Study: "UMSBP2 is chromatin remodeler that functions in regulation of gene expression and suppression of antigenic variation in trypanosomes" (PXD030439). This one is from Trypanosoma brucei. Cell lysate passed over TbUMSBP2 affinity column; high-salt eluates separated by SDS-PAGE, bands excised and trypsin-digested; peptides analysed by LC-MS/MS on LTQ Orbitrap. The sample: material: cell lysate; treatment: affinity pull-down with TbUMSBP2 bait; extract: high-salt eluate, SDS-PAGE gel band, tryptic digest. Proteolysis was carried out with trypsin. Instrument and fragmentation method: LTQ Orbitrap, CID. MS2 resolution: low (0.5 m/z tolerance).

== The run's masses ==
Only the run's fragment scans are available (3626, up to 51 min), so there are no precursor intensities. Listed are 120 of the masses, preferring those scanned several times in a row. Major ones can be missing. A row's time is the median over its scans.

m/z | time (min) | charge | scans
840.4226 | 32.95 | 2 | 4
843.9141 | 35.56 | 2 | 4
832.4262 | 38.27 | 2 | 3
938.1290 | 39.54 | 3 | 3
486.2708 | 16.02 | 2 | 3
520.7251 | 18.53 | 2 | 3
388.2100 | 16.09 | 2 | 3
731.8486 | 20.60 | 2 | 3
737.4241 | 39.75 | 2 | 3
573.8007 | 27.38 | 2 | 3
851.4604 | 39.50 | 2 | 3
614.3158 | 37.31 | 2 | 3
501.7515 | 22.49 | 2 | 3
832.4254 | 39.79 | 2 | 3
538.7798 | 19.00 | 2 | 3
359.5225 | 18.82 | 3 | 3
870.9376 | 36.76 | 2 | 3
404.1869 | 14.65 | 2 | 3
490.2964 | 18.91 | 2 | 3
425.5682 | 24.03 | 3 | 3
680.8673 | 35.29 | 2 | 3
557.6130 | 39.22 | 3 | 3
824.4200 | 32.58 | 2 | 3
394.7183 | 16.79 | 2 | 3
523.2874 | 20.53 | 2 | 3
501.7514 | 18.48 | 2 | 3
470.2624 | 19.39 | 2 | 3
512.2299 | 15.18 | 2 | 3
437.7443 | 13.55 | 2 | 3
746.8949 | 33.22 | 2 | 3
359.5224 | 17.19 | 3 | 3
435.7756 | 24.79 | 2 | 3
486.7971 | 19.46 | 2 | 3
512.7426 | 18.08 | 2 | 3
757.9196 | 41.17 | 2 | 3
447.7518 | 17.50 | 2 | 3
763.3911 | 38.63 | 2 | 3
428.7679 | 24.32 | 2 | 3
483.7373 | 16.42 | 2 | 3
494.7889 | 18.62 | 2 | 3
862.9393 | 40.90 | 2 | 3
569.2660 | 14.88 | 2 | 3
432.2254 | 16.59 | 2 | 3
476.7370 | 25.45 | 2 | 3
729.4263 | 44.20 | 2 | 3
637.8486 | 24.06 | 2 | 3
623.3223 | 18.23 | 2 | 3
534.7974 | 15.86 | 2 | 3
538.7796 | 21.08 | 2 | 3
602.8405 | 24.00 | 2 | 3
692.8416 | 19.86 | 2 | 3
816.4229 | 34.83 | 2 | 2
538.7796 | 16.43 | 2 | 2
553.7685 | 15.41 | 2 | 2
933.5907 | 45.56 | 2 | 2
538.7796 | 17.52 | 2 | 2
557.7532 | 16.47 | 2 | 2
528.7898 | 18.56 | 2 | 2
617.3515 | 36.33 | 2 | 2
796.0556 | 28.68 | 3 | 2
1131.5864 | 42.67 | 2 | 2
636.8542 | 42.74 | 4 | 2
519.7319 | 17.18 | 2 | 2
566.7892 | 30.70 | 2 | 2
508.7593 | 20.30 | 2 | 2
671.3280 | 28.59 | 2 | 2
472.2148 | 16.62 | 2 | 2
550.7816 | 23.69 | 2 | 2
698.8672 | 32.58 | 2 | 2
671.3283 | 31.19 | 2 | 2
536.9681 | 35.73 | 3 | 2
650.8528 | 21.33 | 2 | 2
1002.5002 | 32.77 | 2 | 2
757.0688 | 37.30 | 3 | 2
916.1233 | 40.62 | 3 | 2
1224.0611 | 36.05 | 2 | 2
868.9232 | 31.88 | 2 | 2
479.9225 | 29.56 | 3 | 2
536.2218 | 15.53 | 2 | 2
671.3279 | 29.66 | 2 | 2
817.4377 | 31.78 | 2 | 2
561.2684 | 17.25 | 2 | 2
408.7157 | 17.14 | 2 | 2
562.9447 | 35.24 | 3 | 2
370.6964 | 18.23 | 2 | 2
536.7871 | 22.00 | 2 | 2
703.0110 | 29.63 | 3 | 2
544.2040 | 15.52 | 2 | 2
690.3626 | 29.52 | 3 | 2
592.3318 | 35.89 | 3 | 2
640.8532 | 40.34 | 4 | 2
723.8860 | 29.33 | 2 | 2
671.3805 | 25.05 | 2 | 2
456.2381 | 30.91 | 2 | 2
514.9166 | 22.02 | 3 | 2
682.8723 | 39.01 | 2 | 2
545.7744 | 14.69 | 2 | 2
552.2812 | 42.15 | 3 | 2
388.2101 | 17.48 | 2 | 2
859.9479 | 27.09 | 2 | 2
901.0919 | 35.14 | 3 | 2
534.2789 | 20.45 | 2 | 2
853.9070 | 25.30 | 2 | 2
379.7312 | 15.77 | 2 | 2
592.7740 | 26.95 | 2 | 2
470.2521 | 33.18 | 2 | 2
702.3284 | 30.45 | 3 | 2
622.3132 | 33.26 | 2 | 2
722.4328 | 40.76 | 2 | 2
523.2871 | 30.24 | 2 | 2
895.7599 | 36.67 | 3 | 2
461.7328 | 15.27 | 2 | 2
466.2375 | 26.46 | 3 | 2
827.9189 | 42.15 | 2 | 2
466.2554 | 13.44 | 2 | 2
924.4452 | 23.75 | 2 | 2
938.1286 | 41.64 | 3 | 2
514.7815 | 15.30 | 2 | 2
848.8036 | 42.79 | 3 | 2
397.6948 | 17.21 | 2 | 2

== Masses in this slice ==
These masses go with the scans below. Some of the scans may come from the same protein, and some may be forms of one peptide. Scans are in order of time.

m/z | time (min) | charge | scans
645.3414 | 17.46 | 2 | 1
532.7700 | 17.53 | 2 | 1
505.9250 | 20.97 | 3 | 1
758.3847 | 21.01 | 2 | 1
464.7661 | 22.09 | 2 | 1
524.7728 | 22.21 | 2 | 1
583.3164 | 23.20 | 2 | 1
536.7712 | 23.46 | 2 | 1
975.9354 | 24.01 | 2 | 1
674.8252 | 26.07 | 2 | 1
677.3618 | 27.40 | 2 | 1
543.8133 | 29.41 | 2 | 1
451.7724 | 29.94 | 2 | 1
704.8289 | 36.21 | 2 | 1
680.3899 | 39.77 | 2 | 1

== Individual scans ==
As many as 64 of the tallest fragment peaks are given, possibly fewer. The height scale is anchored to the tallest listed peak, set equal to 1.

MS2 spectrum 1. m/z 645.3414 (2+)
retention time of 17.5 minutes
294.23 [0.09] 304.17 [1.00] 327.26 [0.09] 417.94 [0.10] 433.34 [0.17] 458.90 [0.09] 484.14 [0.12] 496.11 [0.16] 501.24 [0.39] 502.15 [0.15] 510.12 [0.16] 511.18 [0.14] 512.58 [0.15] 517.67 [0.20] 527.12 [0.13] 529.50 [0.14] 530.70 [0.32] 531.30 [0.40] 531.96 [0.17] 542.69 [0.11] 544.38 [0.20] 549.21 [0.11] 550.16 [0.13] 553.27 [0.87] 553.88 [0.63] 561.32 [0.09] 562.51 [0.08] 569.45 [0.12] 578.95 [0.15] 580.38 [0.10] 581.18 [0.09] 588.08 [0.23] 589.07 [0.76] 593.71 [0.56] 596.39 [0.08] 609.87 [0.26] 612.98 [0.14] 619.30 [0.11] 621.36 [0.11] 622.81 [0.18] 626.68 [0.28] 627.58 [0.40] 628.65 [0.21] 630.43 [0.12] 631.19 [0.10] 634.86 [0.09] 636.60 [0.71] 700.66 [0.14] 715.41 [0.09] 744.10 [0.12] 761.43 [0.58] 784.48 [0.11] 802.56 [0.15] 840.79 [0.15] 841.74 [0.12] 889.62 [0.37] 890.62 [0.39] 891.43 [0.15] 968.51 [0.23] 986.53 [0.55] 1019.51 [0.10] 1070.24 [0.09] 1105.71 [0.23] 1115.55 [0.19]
What each peak is: y2+ at 304.17; y9++ at 553.27; y10++ at 589.07; precursor-H2O++ at 636.60; y6+ at 761.43; b9+ at 986.53; y7+ at 890.62; b9-H2O+ at 968.51; b10+ at 1115.55; y3+ at 433.34; y7+ M+1 at 891.43; y4+ at 561.32
Proposed peptide: LASQELSKEER
Conf.: 0.99
Alternative assignments: none

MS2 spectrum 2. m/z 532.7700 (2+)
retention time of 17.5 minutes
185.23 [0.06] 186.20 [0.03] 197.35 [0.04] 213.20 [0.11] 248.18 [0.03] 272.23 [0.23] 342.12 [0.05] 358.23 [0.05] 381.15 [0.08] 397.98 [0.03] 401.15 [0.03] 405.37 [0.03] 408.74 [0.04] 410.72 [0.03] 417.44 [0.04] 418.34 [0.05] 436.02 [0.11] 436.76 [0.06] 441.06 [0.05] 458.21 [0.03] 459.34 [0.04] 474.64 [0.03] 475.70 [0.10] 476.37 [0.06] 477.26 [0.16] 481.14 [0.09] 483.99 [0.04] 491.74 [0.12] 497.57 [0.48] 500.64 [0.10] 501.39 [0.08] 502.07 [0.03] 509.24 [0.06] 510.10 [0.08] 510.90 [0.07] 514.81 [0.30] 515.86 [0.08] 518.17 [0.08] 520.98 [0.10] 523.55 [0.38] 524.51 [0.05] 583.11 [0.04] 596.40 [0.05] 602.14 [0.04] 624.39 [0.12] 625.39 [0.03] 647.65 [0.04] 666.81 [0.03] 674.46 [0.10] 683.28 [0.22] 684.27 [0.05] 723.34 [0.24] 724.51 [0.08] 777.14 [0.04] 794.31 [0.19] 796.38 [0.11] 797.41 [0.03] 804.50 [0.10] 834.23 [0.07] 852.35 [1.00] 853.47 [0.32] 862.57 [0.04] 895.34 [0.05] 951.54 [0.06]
What each peak is: y8+ at 852.35; precursor-H2O++ at 523.55; y8+ M+1 at 853.47; y7+ at 723.34; y5+ at 477.26; y6+ at 624.39; b2+ at 213.20; b7+ at 804.50; y7+ M+1 at 724.51; a2+ at 185.23; y9+ at 951.54; y5-H2O+ at 459.34; y6+ M+1 at 625.39
Proposed peptide: LVEVM(ox)SEGGK
Conf.: 0.99
Alternative assignments: none

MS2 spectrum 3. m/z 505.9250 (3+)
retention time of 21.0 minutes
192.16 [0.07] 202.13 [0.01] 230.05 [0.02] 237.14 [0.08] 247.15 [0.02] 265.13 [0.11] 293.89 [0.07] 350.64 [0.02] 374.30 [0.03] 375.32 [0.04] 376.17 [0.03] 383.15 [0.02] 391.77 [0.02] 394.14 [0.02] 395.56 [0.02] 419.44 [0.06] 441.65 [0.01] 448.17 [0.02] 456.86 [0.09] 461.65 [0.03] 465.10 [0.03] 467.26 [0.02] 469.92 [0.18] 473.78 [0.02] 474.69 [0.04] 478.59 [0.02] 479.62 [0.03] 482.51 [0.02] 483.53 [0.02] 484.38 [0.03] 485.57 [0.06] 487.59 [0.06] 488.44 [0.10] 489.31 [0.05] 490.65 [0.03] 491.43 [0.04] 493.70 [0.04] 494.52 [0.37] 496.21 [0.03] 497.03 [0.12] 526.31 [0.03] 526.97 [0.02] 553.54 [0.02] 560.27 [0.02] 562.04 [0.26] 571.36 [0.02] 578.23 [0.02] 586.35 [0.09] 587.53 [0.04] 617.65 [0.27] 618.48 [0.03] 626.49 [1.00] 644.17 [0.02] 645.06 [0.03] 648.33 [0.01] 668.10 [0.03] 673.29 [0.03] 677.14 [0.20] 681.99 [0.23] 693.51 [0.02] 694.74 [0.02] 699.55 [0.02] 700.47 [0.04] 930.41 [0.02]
What each peak is: y11++ at 626.49; y11-H2O++ or y11-NH3++ at 617.65; y10++ at 562.04; y12++ at 677.14; y8++ at 469.92; b2+ at 265.13; b8-H2O++ at 456.86; y5+ at 586.35; a2+ at 237.14; y7++ at 419.44; y6+ at 700.47; y3+ at 375.32; y9++ at 526.31; b2-H2O+ at 247.15; b8+ at 930.41
Proposed peptide: YTEALTHNPNSIR
Conf.: 0.99
Alternative assignments: none

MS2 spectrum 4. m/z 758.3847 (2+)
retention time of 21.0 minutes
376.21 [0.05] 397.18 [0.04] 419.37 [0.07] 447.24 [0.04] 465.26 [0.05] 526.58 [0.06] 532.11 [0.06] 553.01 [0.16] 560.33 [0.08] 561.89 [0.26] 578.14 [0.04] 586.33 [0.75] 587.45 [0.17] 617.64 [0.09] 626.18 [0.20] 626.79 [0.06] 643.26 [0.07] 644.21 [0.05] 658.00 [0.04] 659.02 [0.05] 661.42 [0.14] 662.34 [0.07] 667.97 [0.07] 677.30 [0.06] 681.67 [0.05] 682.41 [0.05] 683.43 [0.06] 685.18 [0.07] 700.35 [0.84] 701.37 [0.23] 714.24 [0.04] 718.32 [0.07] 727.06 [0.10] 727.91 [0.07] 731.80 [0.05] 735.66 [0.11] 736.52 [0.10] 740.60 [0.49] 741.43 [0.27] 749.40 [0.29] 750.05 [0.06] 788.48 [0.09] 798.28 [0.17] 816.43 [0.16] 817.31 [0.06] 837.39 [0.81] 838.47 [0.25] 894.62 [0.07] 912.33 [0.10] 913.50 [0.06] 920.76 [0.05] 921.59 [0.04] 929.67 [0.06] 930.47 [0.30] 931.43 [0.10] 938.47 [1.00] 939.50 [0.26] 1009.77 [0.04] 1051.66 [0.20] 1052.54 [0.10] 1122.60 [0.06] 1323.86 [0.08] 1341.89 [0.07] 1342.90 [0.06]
The same neutral mass as scan 3, in a different charge state and at about the same time. Shared peaks include that scan's b8+, y5+, y6+, y7++, y10++ and y11++.
What each peak is: y8+ at 938.47; y6+ at 700.35; y7+ at 837.39; y5+ at 586.33; b8+ at 930.47; precursor-H2O++ at 749.40; y10++ at 561.89; y8+ M+1 at 939.50; y7+ M+1 at 838.47; y6+ M+1 at 701.37; y11++ at 626.18; y9+ at 1051.66; y5+ M+1 at 587.45; b7-H2O+ at 798.28; b7+ at 816.43; y10-H2O++ at 553.01; y9+ M+1 at 1052.54; b8-H2O+ at 912.33; b8+ M+1 at 931.43; b5-H2O+ at 560.33; y7++ at 419.37; y10+ at 1122.60; b7+ M+1 at 817.31; y6-NH3+ at 683.43; y6-H2O+ at 682.41; b3-H2O+ at 376.21; b4+ at 465.26; b5+ at 578.14; b4-H2O+ at 447.24
Proposed peptide: YTEALTHNPNSIR
Conf.: 0.99
Alternative assignments: none

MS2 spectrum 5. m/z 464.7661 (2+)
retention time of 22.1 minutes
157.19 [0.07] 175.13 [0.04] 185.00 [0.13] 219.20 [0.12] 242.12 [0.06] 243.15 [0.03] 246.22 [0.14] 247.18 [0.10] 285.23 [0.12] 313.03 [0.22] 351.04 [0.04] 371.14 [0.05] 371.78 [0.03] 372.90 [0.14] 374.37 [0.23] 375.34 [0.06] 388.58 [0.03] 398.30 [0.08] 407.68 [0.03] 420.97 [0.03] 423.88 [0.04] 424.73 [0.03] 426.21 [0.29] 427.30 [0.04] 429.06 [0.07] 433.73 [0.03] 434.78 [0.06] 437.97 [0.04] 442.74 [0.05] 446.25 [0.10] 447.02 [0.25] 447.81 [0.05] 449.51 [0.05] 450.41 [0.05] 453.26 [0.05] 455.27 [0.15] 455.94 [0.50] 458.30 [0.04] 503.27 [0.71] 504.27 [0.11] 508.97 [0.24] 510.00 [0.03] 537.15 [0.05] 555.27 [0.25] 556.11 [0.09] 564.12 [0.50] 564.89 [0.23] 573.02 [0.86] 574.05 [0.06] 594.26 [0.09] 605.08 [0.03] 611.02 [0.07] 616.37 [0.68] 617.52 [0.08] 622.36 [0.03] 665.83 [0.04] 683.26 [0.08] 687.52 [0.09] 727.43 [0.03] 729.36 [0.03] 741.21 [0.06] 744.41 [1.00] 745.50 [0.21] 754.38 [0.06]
What each peak is: y7+ at 744.41; y4+ at 503.27; y5+ at 616.37; precursor-H2O++ at 455.94; b5+ at 426.21; b6+ at 555.27; y3+ at 374.37; b4+ at 313.03; y7+ M+1 at 745.50; y7++ at 372.90; y2+ at 246.22; b2+ at 185.00; a4+ at 285.23; y4+ M+1 at 504.27; y6+ at 687.52; b6+ M+1 at 556.11; b7+ at 683.26; y5+ M+1 at 617.52; y3+ M+1 at 375.34; b3+ at 242.12; b8+ at 754.38; y1+ at 175.13; b5+ M+1 at 427.30; y7-NH3+ at 727.43
Proposed peptide: ALGALEQAR
Conf.: 0.99
Alternative assignments: none

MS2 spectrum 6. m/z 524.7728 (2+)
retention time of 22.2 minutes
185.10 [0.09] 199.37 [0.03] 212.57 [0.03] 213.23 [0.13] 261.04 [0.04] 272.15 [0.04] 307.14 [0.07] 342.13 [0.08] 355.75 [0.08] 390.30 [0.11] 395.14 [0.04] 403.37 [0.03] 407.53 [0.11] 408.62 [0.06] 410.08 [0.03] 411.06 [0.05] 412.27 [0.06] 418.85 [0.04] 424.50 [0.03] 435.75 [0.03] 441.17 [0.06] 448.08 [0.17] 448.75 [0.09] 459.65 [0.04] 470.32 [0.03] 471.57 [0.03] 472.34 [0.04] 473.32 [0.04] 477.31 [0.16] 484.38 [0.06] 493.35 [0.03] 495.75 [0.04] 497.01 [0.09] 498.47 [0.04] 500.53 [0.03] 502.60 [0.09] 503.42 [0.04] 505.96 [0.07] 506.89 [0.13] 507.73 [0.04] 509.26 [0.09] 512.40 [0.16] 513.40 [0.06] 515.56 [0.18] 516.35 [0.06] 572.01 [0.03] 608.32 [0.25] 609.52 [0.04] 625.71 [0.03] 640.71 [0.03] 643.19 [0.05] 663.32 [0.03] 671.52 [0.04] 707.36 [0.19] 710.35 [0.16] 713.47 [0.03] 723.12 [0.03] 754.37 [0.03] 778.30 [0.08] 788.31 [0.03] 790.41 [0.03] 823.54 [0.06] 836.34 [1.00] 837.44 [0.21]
Against scan 2, this peptide measures about 15.99 Da lighter. The peaks in common include scan 2's b2+ and y5+. Shifted by that mass: scan 2's y6+ to 608.32, y7+ to 707.36, y8+ to 836.34.
What each peak is: y8+ at 836.34; y6+ at 608.32; y8+ M+1 at 837.44; y7+ at 707.36; y5+ at 477.31; b2+ at 213.23; y4+ at 390.30; a2+ at 185.10; b3+ at 342.13; y6+ M+1 at 609.52
Proposed peptide: LVEVMSEGGK
Conf.: 0.99
Alternative assignments: none

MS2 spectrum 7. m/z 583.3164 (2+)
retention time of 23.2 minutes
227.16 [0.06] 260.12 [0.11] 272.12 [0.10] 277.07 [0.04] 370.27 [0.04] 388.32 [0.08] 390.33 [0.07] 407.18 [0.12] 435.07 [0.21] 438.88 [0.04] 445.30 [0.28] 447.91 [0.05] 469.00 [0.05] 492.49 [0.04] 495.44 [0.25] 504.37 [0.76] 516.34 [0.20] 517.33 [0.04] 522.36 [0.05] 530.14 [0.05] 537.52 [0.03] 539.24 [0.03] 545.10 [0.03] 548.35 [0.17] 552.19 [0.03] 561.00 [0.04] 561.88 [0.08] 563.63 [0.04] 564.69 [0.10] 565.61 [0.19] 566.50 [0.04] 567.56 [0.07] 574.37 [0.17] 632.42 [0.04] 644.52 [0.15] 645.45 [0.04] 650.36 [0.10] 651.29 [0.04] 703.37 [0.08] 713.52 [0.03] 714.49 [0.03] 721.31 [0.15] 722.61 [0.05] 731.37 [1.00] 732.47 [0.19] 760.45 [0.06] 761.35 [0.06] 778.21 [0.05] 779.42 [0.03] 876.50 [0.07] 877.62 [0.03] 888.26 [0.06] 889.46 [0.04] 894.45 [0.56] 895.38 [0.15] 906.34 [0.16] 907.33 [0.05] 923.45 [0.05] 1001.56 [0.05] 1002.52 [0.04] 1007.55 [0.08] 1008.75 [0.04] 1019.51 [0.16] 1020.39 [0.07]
What each peak is: y7+ at 731.37; y9++ at 504.37; y8+ at 894.45; y4+ at 445.30; y9-H2O++ at 495.44; b4+ at 435.07; y5+ at 516.34; y7+ M+1 at 732.47; precursor-H2O++ at 574.37; b9+ at 906.34; b10+ at 1019.51; y6+ at 644.52; y8+ M+1 at 895.38; b7+ at 721.31; a4+ at 407.18; y2+ at 260.12; b6+ at 650.36; b3+ at 272.12; y3+ at 388.32; b7-H2O+ at 703.37; y9+ at 1007.55; b10+ M+1 at 1020.39; y8-H2O+ at 876.50; b5+ at 522.36; b9+ M+1 at 907.33; b10-H2O+ at 1001.56; y9+ M+1 at 1008.75; y5+ M+1 at 517.33; y6+ M+1 at 645.45; b6+ M+1 at 651.29; y3-H2O+ at 370.27; y8-H2O+ M+1 at 877.62
Proposed peptide: SALYSQAGQLK
Conf.: 0.99
Alternative assignments: none

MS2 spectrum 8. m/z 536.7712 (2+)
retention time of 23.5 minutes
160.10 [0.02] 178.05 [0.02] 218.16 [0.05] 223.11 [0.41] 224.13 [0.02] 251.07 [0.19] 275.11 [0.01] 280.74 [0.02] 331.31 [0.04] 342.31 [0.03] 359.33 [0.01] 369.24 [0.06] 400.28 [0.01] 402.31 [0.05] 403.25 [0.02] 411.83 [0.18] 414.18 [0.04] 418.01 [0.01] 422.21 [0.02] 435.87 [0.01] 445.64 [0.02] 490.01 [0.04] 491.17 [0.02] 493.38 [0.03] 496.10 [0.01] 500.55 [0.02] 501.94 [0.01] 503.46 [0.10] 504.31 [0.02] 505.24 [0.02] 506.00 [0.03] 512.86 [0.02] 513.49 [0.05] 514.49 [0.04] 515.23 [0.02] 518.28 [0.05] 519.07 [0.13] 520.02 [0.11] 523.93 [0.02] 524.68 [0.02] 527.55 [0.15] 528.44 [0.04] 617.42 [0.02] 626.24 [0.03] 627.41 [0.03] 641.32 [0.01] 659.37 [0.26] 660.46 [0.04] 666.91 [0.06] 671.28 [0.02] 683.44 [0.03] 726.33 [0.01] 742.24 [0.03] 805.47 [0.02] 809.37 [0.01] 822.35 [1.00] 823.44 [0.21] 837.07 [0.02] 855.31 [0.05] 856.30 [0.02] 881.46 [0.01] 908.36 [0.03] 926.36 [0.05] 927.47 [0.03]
What each peak is: y7+ at 822.35; a2+ at 223.11; y6+ at 659.37; y7+ M+1 at 823.44; b2+ at 251.07; y7++ at 411.83; precursor-H2O++ at 527.55; b8+ at 926.36; b7+ at 855.31; y2+ at 218.16; y4+ at 402.31; y6+ M+1 at 660.46; y3+ at 331.31; b3+ at 414.18; y8++ at 493.38; b8-H2O+ at 908.36; b6+ at 742.24; b8+ M+1 at 927.47; b5+ at 671.28; b7+ M+1 at 856.30; y4+ M+1 at 403.25
Proposed peptide: SYYQEALAK
Conf.: 0.99
Alternative assignments: none

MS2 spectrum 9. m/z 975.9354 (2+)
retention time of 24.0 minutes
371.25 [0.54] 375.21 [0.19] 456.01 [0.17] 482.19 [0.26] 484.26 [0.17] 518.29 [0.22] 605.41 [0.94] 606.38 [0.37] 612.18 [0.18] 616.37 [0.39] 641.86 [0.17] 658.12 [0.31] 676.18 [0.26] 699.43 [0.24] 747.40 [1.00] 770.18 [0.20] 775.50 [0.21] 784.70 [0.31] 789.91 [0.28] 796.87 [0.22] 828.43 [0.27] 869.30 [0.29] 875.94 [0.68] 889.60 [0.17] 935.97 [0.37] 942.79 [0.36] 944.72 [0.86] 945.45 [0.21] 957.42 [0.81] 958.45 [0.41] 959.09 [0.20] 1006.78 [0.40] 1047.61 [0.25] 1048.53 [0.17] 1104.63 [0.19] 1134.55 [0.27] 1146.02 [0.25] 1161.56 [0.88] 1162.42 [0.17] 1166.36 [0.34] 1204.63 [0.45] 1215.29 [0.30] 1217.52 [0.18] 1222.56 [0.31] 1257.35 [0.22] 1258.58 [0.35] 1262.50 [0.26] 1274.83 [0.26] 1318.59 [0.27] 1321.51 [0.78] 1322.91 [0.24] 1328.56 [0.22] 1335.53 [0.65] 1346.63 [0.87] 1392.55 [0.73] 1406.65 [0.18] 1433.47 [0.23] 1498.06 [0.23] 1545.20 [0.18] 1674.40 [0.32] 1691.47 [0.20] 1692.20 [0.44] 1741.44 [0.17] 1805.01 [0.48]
What each peak is: y7+ at 747.40; y5+ at 605.41; y11+ at 1161.56; b13+ at 1346.63; y16++ at 875.94; y12+ at 1335.53; b17+ at 1805.01; b11+ at 1204.63; b6+ at 616.37; y5+ M+1 at 606.38; y12-NH3+ or a13+ at 1318.59; b14+ at 1433.47; y4+ at 518.29; b13-H2O+ at 1328.56; y10+ at 1104.63; y13+ at 1406.65; y11+ M+1 at 1162.42
Proposed peptide: AEC(cam)ALAC(pam)GDNQAASEELK
Conf.: 0.90
Alternative assignments: none

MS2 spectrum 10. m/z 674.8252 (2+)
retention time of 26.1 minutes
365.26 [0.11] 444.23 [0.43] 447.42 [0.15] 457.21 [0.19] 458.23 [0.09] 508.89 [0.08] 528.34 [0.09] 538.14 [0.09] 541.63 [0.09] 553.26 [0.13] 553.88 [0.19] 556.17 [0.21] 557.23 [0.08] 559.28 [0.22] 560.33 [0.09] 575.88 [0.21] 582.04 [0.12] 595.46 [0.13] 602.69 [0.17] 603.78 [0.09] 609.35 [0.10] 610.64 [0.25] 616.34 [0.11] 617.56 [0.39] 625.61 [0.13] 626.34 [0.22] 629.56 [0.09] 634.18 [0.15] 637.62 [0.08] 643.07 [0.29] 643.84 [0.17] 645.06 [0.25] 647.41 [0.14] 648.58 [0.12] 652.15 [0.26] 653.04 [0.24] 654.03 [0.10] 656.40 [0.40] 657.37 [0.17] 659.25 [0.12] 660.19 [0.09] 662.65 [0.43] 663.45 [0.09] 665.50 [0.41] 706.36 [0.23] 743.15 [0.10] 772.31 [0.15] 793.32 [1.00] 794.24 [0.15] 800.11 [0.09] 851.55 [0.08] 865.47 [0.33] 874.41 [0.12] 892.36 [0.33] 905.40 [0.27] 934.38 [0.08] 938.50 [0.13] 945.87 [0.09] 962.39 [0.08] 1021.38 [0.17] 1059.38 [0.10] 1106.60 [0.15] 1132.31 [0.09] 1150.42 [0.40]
What each peak is: y7+ at 793.32; y4+ at 444.23; precursor-H2O++ at 665.50; y10+ at 1150.42; y8+ at 892.36; b8+ at 905.40; y6+ at 706.36; y5+ at 559.28; y10++ at 575.88; b5+ at 556.17; b4+ at 457.21; y9+ at 1021.38; y7+ M+1 at 794.24; b7-H2O+ at 772.31; y8-H2O+ at 874.41; b10+ at 1059.38; a5+ at 528.34; y5+ M+1 at 560.33; b5+ M+1 at 557.23; b9+ at 962.39; a9+ at 934.38
Proposed peptide: VVEEVSFDGPDR
Conf.: 0.99
Alternative assignments: none

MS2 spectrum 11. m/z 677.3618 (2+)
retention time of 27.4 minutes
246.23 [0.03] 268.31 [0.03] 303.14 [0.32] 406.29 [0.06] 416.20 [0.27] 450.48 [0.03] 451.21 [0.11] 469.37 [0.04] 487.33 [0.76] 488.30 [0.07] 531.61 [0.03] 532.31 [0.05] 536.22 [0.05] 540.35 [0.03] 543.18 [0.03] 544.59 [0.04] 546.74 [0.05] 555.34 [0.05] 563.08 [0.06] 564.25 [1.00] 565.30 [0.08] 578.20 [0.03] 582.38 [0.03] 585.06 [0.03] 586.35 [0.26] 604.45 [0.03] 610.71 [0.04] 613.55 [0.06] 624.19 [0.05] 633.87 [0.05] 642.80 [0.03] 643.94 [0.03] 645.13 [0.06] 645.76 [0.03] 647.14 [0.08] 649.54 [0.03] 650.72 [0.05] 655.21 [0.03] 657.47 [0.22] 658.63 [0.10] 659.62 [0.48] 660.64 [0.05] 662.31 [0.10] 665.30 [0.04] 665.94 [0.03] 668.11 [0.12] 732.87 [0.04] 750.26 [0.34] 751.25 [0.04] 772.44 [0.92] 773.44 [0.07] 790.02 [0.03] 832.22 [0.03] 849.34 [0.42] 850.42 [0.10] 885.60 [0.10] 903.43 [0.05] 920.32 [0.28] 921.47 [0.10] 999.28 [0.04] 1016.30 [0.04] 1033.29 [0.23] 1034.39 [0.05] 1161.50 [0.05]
What each peak is: b5-H2O+ or y11++ at 564.25; y8+ at 772.44; y5+ at 487.33; b8-H2O+ at 849.34; b7-H2O+ at 750.26; y3+ at 303.14; b9-H2O+ at 920.32; y4+ at 416.20; y6+ at 586.35; y7+ at 657.47; b4-H2O+ at 451.21; y9+ at 885.60; y7+ M+1 at 658.63; y8+ M+1 at 773.44; y5+ M+1 at 488.30; b12-H2O+ at 1161.50; b5+ at 582.38; y2+ at 246.23
Proposed peptide: EPQNLDAVALGAR
Conf.: 0.99
Alternative assignments: none

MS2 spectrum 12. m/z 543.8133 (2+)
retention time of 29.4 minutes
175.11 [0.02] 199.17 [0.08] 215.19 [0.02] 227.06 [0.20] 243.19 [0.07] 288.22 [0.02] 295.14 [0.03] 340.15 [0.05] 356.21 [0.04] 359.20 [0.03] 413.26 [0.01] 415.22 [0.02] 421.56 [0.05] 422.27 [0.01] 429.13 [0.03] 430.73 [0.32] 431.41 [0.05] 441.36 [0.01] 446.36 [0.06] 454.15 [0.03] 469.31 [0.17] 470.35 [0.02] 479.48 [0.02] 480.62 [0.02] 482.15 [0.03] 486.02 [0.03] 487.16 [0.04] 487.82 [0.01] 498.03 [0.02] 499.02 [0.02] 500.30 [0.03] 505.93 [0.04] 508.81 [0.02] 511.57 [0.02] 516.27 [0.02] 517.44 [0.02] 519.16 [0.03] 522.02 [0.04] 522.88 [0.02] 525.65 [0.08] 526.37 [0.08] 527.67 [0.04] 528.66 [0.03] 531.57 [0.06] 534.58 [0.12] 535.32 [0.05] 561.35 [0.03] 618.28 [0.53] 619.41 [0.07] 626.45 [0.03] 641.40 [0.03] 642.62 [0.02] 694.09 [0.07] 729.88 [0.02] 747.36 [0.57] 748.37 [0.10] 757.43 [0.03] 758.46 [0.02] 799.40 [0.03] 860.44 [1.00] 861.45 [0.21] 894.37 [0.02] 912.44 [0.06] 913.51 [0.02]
What each peak is: y8+ at 860.44; y7+ at 747.36; y6+ at 618.28; y8++ at 430.73; y8+ M+1 at 861.45; b2+ at 227.06; b4+ at 469.31; precursor-H2O++ at 534.58; y7+ M+1 at 748.37; a2+ at 199.17; b5+ at 526.37; y6+ M+1 at 619.41; y4+ at 446.36; b9+ at 912.44; b3+ at 340.15; y3+ at 359.20; b8+ at 799.40; y5+ at 561.35; b6+ at 641.40; b4+ M+1 at 470.35; y1+ at 175.11; y2+ at 288.22; b9+ M+1 at 913.51
Proposed peptide: LLLEGDSALR
Conf.: 0.99
Alternative assignments: none

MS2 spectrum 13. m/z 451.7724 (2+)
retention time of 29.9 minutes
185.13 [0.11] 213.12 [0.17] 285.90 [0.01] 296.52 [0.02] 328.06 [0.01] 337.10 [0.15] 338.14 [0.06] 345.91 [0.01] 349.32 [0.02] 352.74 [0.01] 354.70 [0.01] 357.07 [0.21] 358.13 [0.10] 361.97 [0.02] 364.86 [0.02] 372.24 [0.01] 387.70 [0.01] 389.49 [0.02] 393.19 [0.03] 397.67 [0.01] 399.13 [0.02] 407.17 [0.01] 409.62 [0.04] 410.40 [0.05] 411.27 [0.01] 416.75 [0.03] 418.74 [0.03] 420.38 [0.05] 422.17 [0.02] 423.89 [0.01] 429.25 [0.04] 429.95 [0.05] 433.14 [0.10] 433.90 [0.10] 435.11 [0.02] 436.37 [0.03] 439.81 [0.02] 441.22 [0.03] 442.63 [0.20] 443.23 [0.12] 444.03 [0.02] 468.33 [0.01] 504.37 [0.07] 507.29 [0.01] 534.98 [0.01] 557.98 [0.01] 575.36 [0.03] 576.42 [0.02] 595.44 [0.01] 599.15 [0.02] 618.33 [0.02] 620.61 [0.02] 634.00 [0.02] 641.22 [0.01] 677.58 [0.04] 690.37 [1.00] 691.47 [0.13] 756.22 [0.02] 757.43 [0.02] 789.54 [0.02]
What each peak is: y6+ at 690.37; precursor-H2O++ at 442.63; b2+ at 213.12; y6+ M+1 at 691.47; a2+ at 185.13; y4+ at 504.37; y5+ at 575.36
Proposed peptide: LVDAPFIK
Conf.: 0.85
Alternative assignments: something unlisted (0.15)

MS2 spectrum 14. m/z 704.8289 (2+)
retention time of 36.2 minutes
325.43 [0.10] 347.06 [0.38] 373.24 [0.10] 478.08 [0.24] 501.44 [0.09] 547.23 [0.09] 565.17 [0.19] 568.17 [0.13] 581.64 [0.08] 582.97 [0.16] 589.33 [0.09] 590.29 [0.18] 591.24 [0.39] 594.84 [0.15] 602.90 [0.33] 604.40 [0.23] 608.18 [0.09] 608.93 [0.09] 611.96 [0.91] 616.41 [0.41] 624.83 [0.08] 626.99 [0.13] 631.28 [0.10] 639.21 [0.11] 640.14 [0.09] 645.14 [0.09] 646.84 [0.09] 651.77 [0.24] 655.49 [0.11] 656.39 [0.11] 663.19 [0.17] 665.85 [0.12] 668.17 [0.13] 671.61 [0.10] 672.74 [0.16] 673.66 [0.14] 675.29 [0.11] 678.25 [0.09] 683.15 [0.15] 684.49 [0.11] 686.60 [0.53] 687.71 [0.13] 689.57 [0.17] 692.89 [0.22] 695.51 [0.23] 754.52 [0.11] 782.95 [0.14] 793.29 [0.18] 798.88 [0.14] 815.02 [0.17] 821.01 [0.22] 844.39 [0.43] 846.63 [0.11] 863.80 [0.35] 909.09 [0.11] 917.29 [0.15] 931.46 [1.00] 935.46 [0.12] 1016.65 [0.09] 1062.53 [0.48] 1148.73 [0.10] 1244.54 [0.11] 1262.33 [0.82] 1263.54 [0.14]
What each peak is: y8+ at 931.46; y10++ at 611.96; y9+ at 1062.53; y7+ at 844.39; y5+ at 616.41; b3+ at 347.06; y10-H2O++ at 602.90; b4+ at 478.08; b5+ at 565.17; b7+ at 793.29; b11-H2O+ at 1244.54; y3+ at 373.24; y4+ at 501.44
Proposed peptide: DAC(cam)MSDLDQLLK
Conf.: 0.99
Alternative assignments: none

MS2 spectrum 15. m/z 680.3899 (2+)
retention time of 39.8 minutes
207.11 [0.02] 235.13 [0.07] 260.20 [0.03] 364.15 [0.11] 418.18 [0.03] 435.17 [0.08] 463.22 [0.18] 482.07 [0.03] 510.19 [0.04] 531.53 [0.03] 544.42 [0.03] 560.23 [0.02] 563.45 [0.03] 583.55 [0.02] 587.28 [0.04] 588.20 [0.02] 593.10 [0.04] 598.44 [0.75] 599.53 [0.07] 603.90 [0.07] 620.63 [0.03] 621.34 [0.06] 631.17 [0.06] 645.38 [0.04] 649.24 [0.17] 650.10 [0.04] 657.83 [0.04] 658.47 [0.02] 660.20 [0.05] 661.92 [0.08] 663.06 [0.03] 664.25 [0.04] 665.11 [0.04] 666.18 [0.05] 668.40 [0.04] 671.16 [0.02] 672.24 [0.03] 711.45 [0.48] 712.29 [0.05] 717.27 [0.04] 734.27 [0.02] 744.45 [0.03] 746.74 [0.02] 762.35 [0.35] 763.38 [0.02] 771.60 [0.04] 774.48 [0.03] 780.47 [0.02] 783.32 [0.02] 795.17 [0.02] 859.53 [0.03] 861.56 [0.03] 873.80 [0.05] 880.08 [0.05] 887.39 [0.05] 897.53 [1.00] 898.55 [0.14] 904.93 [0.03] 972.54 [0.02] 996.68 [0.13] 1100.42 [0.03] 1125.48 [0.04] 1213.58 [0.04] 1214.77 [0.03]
What each peak is: y7+ at 897.53; y5+ at 598.44; y6+ at 711.45; b6+ at 762.35; b4+ at 463.22; b5+ at 649.24; y7+ M+1 at 898.55; y8+ at 996.68; b3+ at 364.15; a4+ at 435.17; b2+ at 235.13; y5+ M+1 at 599.53; a5+ at 621.34; y6+ M+1 at 712.29; b5+ M+1 at 650.10; b10+ at 1213.58; b6-H2O+ at 744.45; b10+ M+1 at 1214.77; y9++ at 563.45; y2+ at 260.20; b7+ at 859.53; b6+ M+1 at 763.38; b8+ at 972.54; a2+ at 207.11
Proposed peptide: YAEVWIPLQLK
Conf.: 0.99
Alternative assignments: none

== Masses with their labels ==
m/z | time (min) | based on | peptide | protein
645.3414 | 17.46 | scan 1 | LASQELSKEER | Tb07.28B13.340
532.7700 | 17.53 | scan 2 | LVEVM(ox)SEGGK | Tb07.28B13.340
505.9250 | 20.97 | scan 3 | YTEALTHNPNSIR | Tb07.28B13.340
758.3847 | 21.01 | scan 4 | YTEALTHNPNSIR | Tb07.28B13.340
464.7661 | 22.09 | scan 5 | ALGALEQAR | Tb07.28B13.340
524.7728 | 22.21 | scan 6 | LVEVMSEGGK | Tb07.28B13.340
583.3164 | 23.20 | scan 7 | SALYSQAGQLK | Tb07.28B13.340
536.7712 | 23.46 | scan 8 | SYYQEALAK | Tb07.28B13.340
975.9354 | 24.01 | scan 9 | AEC(cam)ALAC(pam)GDNQAASEELK | Tb07.28B13.340
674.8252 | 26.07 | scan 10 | VVEEVSFDGPDR | HslU1
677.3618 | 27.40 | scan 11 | EPQNLDAVALGAR | Tb07.28B13.340
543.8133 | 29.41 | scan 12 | LLLEGDSALR | Tb07.28B13.340
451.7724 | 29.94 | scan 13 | LVDAPFIK | HslU1
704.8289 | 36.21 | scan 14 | DAC(cam)MSDLDQLLK | Tb07.28B13.340
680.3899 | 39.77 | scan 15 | YAEVWIPLQLK | Tb07.28B13.340

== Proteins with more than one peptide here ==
- Scans 1, 2, 3, 4, 5, 6, 7, 8, 9, 11, 12, 14 and 15: 11 peptides of TPR-repeat-containing chaperone protein DNAJ, putative (Tb07.28B13.340, Q57WH8). These scans cover residues 44-53, 57-78, 94-105, 118-128, 137-146, 163-173, 215-232, 238-250, 254-262 and 449-459 of its 528 residues.
- Scans 10 and 13: 2 peptides of ATP-dependent protease ATPase subunit HslU1 (HslU1, Q57VB1). These scans cover residues 121-128 and 434-445 of its 475 residues.